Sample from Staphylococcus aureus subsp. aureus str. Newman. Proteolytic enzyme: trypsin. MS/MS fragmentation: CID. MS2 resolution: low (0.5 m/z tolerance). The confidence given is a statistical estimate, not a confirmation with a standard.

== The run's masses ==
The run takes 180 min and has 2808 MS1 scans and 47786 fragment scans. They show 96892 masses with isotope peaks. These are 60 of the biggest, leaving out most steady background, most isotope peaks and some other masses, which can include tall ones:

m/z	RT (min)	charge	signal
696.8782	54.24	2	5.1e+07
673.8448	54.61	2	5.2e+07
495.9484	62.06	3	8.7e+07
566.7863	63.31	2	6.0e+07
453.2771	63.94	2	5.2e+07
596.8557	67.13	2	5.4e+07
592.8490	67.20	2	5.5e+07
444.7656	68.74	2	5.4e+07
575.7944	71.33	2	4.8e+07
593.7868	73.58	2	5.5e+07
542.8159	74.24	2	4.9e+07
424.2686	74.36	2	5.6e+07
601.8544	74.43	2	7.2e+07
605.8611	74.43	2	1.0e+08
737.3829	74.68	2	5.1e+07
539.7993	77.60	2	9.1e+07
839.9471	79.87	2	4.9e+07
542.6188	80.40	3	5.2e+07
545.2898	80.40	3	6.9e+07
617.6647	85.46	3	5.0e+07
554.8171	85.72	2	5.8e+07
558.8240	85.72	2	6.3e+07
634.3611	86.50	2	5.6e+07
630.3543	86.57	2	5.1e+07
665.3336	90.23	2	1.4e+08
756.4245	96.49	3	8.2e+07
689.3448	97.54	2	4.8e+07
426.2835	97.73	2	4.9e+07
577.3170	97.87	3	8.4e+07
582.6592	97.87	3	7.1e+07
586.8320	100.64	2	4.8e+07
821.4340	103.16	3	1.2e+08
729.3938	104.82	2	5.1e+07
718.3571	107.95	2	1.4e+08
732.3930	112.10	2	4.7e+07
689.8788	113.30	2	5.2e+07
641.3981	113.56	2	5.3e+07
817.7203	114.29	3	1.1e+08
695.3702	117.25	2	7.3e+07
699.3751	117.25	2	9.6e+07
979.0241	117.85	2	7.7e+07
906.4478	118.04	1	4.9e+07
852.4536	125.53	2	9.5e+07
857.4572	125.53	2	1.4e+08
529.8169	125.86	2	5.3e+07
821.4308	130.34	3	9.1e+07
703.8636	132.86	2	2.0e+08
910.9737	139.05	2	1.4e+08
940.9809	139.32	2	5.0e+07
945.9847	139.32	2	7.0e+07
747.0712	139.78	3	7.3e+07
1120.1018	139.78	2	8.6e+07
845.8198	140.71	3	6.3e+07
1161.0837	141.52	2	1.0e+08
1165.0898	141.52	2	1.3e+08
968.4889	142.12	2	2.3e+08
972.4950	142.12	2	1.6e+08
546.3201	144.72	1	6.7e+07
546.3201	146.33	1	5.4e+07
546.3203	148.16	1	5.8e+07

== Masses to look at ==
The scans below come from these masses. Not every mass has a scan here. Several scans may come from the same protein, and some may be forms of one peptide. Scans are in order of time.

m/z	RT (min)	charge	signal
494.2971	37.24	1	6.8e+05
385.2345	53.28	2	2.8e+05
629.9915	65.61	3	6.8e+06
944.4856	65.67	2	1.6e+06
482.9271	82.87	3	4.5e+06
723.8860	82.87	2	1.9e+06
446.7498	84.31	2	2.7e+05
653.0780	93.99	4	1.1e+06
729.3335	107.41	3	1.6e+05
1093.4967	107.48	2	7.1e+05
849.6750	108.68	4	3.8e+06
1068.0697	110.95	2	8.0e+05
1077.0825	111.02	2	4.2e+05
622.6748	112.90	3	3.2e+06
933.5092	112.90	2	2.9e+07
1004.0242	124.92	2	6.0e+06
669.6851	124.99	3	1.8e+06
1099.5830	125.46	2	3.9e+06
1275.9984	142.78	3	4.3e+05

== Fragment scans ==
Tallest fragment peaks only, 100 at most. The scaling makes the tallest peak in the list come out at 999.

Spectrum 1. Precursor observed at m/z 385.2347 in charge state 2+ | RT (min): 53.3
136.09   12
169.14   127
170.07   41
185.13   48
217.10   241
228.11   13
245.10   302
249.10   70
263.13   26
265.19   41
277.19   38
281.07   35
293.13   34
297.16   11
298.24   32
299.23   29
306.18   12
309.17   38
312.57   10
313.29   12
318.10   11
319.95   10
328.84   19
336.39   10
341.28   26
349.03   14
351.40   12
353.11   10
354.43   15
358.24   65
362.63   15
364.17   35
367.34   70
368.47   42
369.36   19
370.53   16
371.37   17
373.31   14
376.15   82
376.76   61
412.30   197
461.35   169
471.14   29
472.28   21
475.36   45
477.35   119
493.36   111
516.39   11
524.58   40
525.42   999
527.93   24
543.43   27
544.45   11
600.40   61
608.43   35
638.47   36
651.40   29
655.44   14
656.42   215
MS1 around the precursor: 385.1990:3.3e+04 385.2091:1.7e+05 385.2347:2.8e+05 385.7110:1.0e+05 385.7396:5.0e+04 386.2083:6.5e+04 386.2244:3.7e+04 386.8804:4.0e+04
ID: MLGVALR(+10)
Match confidence: good, 95%
Protein: Membrane spanning protein (SAMEA1531725_01232, A0AAJ5CSQ8)
Explained peaks: y1 185.13, y2 298.24, y5 525.42, y6 638.47, b2 245.10, a2 217.10, prec-18(2+) 376.15

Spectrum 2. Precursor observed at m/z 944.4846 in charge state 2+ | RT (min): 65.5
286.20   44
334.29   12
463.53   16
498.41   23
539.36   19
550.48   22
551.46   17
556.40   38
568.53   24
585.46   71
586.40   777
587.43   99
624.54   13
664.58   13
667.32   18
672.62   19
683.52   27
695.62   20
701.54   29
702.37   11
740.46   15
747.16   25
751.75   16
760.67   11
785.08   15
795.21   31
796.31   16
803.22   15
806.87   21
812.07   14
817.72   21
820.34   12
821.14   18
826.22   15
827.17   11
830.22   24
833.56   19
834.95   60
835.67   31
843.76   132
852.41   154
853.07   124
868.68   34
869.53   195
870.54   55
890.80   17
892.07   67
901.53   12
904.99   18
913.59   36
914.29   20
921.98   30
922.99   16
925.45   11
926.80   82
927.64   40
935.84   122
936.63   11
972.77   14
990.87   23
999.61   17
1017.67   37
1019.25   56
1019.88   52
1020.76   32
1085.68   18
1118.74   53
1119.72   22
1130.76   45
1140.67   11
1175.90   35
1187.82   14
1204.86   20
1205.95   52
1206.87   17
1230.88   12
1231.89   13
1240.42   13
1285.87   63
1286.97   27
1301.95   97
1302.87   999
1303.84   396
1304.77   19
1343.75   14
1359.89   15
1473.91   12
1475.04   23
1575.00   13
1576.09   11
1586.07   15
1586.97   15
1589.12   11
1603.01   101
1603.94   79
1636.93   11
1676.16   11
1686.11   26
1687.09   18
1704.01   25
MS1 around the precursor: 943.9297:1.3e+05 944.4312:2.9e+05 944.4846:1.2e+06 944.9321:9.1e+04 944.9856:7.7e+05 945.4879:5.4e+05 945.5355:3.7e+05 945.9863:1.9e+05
ID: AIPNMNVIR(+10)PADGNETR(+10)
Match confidence: firm, 99%
Protein: Transketolase (tkt, P66962)
Explained peaks: y2 286.20, y5 586.40, y6 701.54, y8 869.53, y13(2+) 747.16, b9 1019.88, b12 1302.87, b15 1603.01, y5-18 568.53, y6-18 683.52, y9-18 1017.67, y10-18 1130.76, y13-18 1475.04, b8-18 835.67, b12-17 1285.87, y15-18(2+) or b16-18(2+) 843.76, prec-18(2+) 935.84, y5 M+1 587.43, y6 M+1 702.37, y8 M+1 870.54, b9 M+1 1020.76, b12-17 M+1 1286.97, b12 M+1 1303.84, b15 M+1 1603.94

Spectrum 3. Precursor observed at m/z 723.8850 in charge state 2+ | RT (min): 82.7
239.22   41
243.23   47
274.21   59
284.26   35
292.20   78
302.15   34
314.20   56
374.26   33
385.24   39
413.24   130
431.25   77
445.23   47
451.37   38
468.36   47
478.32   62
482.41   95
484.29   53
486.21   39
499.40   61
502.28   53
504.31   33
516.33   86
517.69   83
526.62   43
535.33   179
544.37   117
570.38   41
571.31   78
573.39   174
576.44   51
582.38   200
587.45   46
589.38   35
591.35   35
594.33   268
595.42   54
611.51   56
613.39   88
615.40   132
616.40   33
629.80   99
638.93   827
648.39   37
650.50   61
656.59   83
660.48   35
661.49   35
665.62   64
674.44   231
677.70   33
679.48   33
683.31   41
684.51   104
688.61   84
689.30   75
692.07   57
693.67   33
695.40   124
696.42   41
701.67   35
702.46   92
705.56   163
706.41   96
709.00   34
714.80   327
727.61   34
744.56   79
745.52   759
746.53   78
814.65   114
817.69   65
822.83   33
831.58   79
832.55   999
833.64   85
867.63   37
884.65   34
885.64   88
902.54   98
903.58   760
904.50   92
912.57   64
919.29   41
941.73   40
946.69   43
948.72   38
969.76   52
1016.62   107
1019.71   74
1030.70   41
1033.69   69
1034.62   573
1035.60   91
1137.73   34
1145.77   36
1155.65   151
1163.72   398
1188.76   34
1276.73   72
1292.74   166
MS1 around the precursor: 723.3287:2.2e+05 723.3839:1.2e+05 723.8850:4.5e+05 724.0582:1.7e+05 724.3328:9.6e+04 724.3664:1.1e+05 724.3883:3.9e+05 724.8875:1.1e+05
ID: VAIEMASPLGWHK(+8)
Match confidence: firm, 99%
Protein: Transketolase (tkt, P66962)
Explained peaks: y2 292.20, y3 478.32, y4 535.33, y5 648.39, y6 745.52, y7 832.55, y8 903.58, y9 1034.62, y10 1163.72, y10(2+) 582.38, y11 1276.73, y11(2+) 638.93, b3 284.26, b4 413.24, b5 544.37, b6 615.40, b7 702.46, b9 912.57, b11 1155.65, b12 1292.74, y2-18 274.21, y8-18 885.64, y9-18 1016.62, y10-18(2+) 573.39, b7-18 684.51, b11-18 1137.73, a4 385.24, a5 516.33, a6 587.45, y12(2+) or a7 674.44, prec-18(2+) 714.80, b6 M+1 616.40, y6 M+1 746.53, y7 M+1 833.64, y8 M+1 904.50, y9 M+1 1035.60

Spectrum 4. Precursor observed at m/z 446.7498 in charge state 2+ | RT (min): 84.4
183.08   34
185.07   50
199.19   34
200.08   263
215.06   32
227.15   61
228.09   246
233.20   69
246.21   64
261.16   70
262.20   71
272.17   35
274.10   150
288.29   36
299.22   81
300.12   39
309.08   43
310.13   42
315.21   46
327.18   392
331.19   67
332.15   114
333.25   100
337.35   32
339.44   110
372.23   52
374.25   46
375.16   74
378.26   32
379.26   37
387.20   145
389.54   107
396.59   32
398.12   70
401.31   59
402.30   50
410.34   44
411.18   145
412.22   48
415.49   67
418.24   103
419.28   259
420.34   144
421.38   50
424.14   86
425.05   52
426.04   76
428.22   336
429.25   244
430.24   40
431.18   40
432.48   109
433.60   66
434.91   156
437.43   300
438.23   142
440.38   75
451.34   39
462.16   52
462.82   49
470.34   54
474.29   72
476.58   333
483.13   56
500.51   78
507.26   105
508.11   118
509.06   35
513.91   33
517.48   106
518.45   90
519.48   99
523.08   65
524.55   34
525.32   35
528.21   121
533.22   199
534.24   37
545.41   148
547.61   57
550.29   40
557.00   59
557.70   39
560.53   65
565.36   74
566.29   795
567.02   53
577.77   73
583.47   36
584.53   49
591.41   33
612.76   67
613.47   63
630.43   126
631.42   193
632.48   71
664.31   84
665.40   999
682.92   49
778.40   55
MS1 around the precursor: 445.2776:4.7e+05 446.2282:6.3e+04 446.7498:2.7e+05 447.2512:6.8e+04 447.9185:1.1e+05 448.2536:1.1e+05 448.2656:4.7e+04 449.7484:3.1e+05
ID: NLVFFSR(+10)
Match confidence: firm, 99%
Protein: Uncharacterized protein (NWMN_2386, A0A0H3KIS6)
Explained peaks: y1 185.07, y2 272.17, y3 419.28, y4 566.29, y5 665.40, y6 778.40, b2 228.09, b3 327.18, b4 474.29, a2 200.08, a3 299.22, prec-18(2+) 437.43

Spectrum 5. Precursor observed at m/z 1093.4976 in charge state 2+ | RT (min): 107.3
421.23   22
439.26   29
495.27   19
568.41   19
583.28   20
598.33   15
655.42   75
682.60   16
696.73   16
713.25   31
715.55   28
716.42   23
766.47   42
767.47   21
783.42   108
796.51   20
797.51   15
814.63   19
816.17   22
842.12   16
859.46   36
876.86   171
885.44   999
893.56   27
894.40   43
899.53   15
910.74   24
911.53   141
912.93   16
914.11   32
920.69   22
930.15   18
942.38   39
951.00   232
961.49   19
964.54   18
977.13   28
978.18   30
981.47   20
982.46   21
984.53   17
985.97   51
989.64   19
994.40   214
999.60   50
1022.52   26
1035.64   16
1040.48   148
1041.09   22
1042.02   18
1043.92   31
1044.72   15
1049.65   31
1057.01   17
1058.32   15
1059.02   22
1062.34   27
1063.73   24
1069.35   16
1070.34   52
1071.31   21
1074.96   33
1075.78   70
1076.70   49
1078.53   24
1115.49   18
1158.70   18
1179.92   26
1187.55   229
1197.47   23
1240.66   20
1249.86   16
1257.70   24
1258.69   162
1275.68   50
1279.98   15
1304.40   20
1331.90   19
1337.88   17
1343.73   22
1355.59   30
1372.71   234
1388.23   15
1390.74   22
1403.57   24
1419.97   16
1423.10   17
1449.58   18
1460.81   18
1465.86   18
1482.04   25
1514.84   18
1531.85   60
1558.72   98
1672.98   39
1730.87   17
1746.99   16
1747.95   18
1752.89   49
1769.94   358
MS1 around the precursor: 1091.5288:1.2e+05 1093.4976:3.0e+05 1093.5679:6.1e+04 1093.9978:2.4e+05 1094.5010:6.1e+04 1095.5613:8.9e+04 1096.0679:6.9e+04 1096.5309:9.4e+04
ID: VVSMPNWNAFEQQSEEYK
Match confidence: firm, 99%
Protein: Transketolase (tkt, P66962)
Explained peaks: y3 439.26, y4 568.41, y5 655.42, y6 783.42, y8 1040.48, y9 1187.55, y10 1258.69, y11 1372.71, y12 1558.72, y13 1672.98, y14 1769.94, y14(2+) 885.44, y15(2+) 951.00, y16(2+) 994.40, b9 999.60, b11 1275.68, b13 1531.85, y3-18 421.23, y6-17 766.47, y7-18 893.56, y7-17 894.40, y8-18 1022.52, y10-18 1240.66, y11-17 1355.59, y14-17 1752.89, b7-18 796.51, b9-17 982.46, b11-18 1257.70, y7 or b8-17 911.53, y6-17 M+1 767.47

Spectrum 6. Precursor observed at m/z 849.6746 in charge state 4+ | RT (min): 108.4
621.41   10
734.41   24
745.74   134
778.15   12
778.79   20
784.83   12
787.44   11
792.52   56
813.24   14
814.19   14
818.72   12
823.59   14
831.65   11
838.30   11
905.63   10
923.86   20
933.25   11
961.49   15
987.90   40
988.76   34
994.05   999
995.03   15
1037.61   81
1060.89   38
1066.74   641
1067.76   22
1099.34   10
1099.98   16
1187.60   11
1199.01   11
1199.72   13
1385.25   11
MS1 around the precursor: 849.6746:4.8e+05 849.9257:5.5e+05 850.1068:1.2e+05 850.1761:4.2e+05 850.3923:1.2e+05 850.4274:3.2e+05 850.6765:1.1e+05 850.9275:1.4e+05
ID: VVSMPNWNAFEQQSEEYK(+8)ESVIPSSVTK(+8)R(+10)
Match confidence: good, 90%
Protein: Transketolase (tkt, P66962)
Explained peaks: y7 792.52, y25(3+) 994.05, y26(3+) 1037.61, y27(3+) 1066.74

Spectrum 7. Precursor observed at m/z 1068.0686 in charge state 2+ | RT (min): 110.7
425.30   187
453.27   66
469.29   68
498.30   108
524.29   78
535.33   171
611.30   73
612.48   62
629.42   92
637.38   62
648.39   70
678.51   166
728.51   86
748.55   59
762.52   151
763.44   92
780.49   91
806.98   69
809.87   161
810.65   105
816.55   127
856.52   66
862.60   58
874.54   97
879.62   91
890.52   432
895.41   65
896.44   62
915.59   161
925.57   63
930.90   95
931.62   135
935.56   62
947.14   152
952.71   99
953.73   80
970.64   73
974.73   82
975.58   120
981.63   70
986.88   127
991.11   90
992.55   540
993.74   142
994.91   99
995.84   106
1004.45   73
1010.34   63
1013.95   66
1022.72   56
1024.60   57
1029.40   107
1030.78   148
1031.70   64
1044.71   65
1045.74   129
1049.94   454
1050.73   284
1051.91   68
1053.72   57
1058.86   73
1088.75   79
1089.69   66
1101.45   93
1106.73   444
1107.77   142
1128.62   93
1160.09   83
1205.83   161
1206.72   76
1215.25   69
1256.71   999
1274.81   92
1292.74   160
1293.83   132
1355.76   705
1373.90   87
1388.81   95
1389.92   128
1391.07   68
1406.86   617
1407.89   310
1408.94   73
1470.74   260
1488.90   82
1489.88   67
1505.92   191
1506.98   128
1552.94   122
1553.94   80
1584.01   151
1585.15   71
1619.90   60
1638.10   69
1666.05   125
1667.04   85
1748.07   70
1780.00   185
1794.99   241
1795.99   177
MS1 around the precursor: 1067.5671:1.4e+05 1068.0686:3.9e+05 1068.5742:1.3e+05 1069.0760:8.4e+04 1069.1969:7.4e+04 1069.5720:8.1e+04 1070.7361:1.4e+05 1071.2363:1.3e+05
ID: QNLPVLDVPEDVVEEGVRK
Match confidence: firm, 99%
Protein: Transketolase (tkt, P66962)
Explained peaks: y7 816.55, y8 915.59, y11 1256.71, y12 1355.76, y12(2+) 678.51, y13 1470.74, y14 1584.01, y16 1780.00, y16(2+) 890.52, y17(2+) 947.14, b4 453.27, b7 780.49, b8 879.62, b5-17 535.33, b6-17 648.39, b7-18 762.52, b8-17 862.60, b10-17 1088.75, a4 425.30, a5 524.29, a6 637.38, b10-17 M+1 1089.69, y14 M+1 1585.15

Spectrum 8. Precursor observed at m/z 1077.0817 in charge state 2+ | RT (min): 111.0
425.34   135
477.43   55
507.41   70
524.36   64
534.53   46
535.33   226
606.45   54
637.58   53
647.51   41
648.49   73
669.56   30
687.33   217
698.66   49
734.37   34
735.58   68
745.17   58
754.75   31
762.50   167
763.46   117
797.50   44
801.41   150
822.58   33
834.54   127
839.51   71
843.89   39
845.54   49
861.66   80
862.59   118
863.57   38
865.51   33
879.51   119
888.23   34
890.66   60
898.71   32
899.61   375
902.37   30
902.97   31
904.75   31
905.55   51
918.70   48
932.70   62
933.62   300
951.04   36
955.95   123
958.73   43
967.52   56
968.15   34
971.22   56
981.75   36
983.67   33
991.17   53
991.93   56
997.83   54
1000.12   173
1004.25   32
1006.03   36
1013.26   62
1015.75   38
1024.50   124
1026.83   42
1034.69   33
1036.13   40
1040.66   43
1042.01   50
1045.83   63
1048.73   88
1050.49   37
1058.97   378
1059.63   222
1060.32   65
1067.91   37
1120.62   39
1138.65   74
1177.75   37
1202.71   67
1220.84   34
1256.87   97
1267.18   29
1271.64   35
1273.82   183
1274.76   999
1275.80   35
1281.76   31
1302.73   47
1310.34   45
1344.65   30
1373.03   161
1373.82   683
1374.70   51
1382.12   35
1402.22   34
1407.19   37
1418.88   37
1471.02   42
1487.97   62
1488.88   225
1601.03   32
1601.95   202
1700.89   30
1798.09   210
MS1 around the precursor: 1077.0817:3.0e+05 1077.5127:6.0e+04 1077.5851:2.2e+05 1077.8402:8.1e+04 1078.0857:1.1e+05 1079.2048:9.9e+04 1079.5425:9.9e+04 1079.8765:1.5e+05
Compared with scan 7, this peptide measures about 18.03 Da heavier. The peaks in common include scan 7's b8. Shifted by that mass, divided by the ion's charge: that scan's y7 to 834.54, y8 to 933.62, y11 to 1274.76, y12 to 1373.82, y12(2+) to 687.33.
ID: QNLPVLDVPEDVVEEGVR(+10)K(+8)
Match confidence: firm, 99%
Protein: Transketolase (tkt, P66962)
Explained peaks: y4 477.43, y5 606.45, y6 735.58, y7 834.54, y8 933.62, y9 1048.73, y10 1177.75, y11 1274.76, y12 1373.82, y12(2+) 687.33, y13 1488.88, y14 1601.95, y14(2+) 801.41, y16 1798.09, y16(2+) 899.61, y17(2+) 955.95, b8 879.51, b11 1220.84, b13 1418.88, b18(2+) 1000.12, b5-17 535.33, b6-18 647.51, b6-17 648.49, b7-18 762.50, b8-18 861.66, b8-17 862.59, b11-18 1202.71, b12-17 1302.73, a4 425.34, a5 524.36, b8-17 M+1 863.57, y11 M+1 1275.80, y12 M+1 1374.70

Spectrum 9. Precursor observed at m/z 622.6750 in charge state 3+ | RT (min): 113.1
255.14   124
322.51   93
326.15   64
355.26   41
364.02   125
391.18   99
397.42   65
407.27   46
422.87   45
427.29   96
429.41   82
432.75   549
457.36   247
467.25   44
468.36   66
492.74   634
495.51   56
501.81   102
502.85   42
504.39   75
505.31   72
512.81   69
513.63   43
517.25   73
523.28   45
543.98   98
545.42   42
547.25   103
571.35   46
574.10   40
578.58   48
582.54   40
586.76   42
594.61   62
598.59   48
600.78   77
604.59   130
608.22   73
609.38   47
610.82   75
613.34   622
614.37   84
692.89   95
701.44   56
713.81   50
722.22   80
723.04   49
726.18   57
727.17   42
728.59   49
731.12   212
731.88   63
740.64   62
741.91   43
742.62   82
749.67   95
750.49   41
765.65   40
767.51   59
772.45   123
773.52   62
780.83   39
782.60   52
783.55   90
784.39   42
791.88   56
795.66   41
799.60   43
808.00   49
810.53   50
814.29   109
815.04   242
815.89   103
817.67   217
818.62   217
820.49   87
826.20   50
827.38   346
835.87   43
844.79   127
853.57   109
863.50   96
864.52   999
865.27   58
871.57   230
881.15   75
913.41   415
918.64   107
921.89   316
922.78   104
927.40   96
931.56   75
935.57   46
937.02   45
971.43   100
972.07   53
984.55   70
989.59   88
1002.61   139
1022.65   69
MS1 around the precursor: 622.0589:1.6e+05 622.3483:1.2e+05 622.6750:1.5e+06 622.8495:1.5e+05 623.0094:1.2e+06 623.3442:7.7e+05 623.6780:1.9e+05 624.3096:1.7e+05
ID: VIAIDGFGASAPGDLVVEK(+8)
Match confidence: firm, 99%
Protein: Transketolase (tkt, P66962)
Explained peaks: y7 767.51, y8 864.52, y8(2+) 432.75, y9 935.57, y10 1022.65, y11(2+) 547.25, y17(2+) 827.38, b4 397.42, b10 931.56, b11 1002.61, b11(2+) 501.81, b15(2+) 692.89, b16(2+) 742.62, b10-18(2+) 457.36, b11-18(2+) 492.74

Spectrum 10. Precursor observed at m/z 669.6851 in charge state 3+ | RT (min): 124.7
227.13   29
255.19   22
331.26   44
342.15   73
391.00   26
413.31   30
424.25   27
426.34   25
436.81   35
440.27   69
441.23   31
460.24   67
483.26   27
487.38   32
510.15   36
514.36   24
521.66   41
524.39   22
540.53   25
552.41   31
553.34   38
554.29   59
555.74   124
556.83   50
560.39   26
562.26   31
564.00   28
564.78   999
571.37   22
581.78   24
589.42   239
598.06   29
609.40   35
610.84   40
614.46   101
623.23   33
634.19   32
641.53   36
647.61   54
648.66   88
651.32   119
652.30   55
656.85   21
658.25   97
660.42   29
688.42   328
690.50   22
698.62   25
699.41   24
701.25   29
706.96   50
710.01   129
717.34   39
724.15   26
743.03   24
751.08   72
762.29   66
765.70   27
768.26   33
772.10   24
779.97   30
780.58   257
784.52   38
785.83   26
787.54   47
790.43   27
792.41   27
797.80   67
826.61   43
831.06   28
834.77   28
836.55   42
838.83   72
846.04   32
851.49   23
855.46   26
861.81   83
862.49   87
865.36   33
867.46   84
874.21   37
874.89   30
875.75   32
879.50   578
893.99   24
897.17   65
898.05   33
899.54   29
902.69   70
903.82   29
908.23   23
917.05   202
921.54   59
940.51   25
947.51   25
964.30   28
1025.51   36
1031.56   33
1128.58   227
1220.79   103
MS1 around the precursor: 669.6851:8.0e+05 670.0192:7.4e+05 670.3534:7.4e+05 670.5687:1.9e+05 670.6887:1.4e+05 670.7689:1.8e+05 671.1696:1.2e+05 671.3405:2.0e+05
Compared with scan 7, this peptide measures about 128.09 Da lighter. Recurring here: that scan's b7 and b8. Moved by the same mass, divided by the ion's charge: that scan's y7 to 688.42 (y6 here), y8 to 787.54 (y7 here), y11 to 1128.58 (y10 here), y12(2+) to 614.46 (y11(2+) here).
ID: QNLPVLDVPEDVVEEGVR
Match confidence: firm, 99%
Protein: Transketolase (tkt, P66962)
Explained peaks: y3 331.26, y4 460.24, y5 589.42, y6 688.42, y7 787.54, y8 902.69, y9 1031.56, y10 1128.58, y10(2+) 564.78, y11(2+) 614.46, b5 552.41, b7 780.58, b8 879.50, b11 1220.79, b13(2+) 710.01, b16(2+) 867.46, b17(2+) 917.05, y10-18(2+) 555.74, b8-17 862.49, b12-18(2+) 651.32, y8 M+1 903.82

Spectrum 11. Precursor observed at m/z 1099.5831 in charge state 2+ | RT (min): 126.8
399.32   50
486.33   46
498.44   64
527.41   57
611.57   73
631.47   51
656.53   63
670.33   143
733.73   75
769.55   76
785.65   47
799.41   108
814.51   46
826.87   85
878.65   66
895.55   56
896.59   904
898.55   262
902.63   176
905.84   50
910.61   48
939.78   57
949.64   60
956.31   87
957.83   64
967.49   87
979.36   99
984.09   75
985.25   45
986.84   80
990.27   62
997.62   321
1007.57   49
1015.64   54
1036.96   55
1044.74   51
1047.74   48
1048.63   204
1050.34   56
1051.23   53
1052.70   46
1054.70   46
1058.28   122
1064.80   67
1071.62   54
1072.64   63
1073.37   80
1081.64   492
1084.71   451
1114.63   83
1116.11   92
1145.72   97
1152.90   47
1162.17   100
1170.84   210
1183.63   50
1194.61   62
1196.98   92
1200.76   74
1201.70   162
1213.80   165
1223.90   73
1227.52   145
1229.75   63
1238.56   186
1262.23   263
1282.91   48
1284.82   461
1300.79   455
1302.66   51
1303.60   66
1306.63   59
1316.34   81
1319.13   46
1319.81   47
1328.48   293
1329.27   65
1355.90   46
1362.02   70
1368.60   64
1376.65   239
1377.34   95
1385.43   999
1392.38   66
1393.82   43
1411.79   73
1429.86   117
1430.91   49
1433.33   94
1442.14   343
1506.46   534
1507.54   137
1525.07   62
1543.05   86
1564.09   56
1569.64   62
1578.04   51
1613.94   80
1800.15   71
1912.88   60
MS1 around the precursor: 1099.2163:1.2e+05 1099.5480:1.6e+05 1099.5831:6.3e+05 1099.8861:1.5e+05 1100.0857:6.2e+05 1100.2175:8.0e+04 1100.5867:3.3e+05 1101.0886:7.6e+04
ID: VAWEVALESESTPTSLVLTR(+10)
Match confidence: firm, 99%
Protein: Transketolase (tkt, P66962)
Explained peaks: y3 399.32, y4 498.44, y5 611.57, y8 896.59, y9 997.62, y10 1084.71, y11 1213.80, y12 1300.79, y13 1429.86, y14 1543.05, y15 1613.94, b4 486.33, b6 656.53, b7 769.55, b8 898.55, b10 1114.63, b11 1201.70, b12 1302.66, y8-18 878.65, y13-18 1411.79, b9-18 967.49, b11-18 1183.63, y13 M+1 1430.91

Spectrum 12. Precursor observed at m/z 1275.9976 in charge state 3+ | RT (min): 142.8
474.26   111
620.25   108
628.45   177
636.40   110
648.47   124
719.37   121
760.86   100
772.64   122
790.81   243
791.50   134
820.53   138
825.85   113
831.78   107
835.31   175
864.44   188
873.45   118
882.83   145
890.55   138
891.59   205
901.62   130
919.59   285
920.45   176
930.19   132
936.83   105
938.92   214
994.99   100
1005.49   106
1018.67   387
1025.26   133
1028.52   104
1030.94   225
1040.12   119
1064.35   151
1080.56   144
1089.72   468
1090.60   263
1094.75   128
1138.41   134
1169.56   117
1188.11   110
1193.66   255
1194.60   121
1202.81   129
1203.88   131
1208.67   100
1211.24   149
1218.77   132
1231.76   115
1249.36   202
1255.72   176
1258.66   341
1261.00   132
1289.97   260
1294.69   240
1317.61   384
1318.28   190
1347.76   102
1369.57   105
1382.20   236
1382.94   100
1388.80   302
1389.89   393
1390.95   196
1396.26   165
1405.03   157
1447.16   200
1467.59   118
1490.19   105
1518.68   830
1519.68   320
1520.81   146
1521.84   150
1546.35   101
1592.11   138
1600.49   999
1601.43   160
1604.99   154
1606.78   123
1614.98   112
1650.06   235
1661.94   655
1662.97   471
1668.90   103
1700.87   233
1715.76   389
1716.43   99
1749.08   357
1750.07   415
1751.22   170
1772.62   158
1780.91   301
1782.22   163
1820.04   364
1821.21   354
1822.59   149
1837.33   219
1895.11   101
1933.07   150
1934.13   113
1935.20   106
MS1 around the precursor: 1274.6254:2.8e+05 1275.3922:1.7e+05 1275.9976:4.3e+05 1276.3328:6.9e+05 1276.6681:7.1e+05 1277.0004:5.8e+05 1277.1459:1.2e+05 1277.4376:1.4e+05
ID: K(+8)GAYTVYGSEETPEFLLLASGSEVSLAVEAAK(+8)DLEK(+8)
Match confidence: firm, 99%
Protein: Transketolase (tkt, P66962)
Explained peaks: y5 648.47, y6 719.37, y8 919.59, y9 1018.67, y10 1089.72, y11 1202.81, y13 1388.80, y15 1604.99, y16 1661.94, y16(2+) 831.78, y17 1749.08, y18 1820.04, y19 1933.07, y25(2+) 1317.61, y28(2+) 1490.19, b6 628.45, b7 791.50, b11 1193.66, b12 1294.69, b16 1780.91, b26(2+) 1369.57, b27(2+) 1405.03, b33(2+) 1715.76, a8 820.53, y8-18 or y18-18(2+) 901.62, y29(2+) or b29(2+) 1518.68, y8 M+1 920.45, y10 M+1 1090.60, b11 M+1 1194.60, y16 M+1 1662.97, y17 M+1 1750.07, y18 M+1 1821.21, y19 M+1 1934.13

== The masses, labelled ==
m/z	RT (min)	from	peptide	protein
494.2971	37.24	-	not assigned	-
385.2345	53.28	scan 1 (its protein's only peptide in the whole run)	MLGVALR(+10)	Membrane spanning protein (A0AAJ5CSQ8) (rests on one peptide)
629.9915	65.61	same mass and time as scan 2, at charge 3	AIPNMNVIR(+10)PADGNETR(+10)	tkt
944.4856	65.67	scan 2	AIPNMNVIR(+10)PADGNETR(+10)	tkt
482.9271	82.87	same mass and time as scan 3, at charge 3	VAIEMASPLGWHK(+8)	tkt
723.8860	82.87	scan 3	VAIEMASPLGWHK(+8)	tkt
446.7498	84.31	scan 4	NLVFFSR(+10)	Uncharacterized protein (A0A0H3KIS6)
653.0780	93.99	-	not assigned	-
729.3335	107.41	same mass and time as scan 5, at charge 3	VVSMPNWNAFEQQSEEYK	tkt
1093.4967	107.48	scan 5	VVSMPNWNAFEQQSEEYK	tkt
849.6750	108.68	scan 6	VVSMPNWNAFEQQSEEYK(+8)ESVIPSSVTK(+8)R(+10)	tkt
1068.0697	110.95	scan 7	QNLPVLDVPEDVVEEGVRK	tkt
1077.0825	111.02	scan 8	QNLPVLDVPEDVVEEGVR(+10)K(+8)	tkt
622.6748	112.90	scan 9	VIAIDGFGASAPGDLVVEK(+8)	tkt
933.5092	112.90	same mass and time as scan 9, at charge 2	VIAIDGFGASAPGDLVVEK(+8)	tkt
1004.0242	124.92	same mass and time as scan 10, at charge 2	QNLPVLDVPEDVVEEGVR	tkt
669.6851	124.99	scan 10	QNLPVLDVPEDVVEEGVR	tkt
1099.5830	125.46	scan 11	VAWEVALESESTPTSLVLTR(+10)	tkt
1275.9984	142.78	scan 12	K(+8)GAYTVYGSEETPEFLLLASGSEVSLAVEAAK(+8)DLEK(+8)	tkt

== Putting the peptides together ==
- Scans 2, 3, 5, 6, 7, 8, 9, 10, 11 and 12: 9 peptides of Transketolase (tkt, P66962). These scans cover residues 483-573, 580-621 and 629-647 of its 662 residues.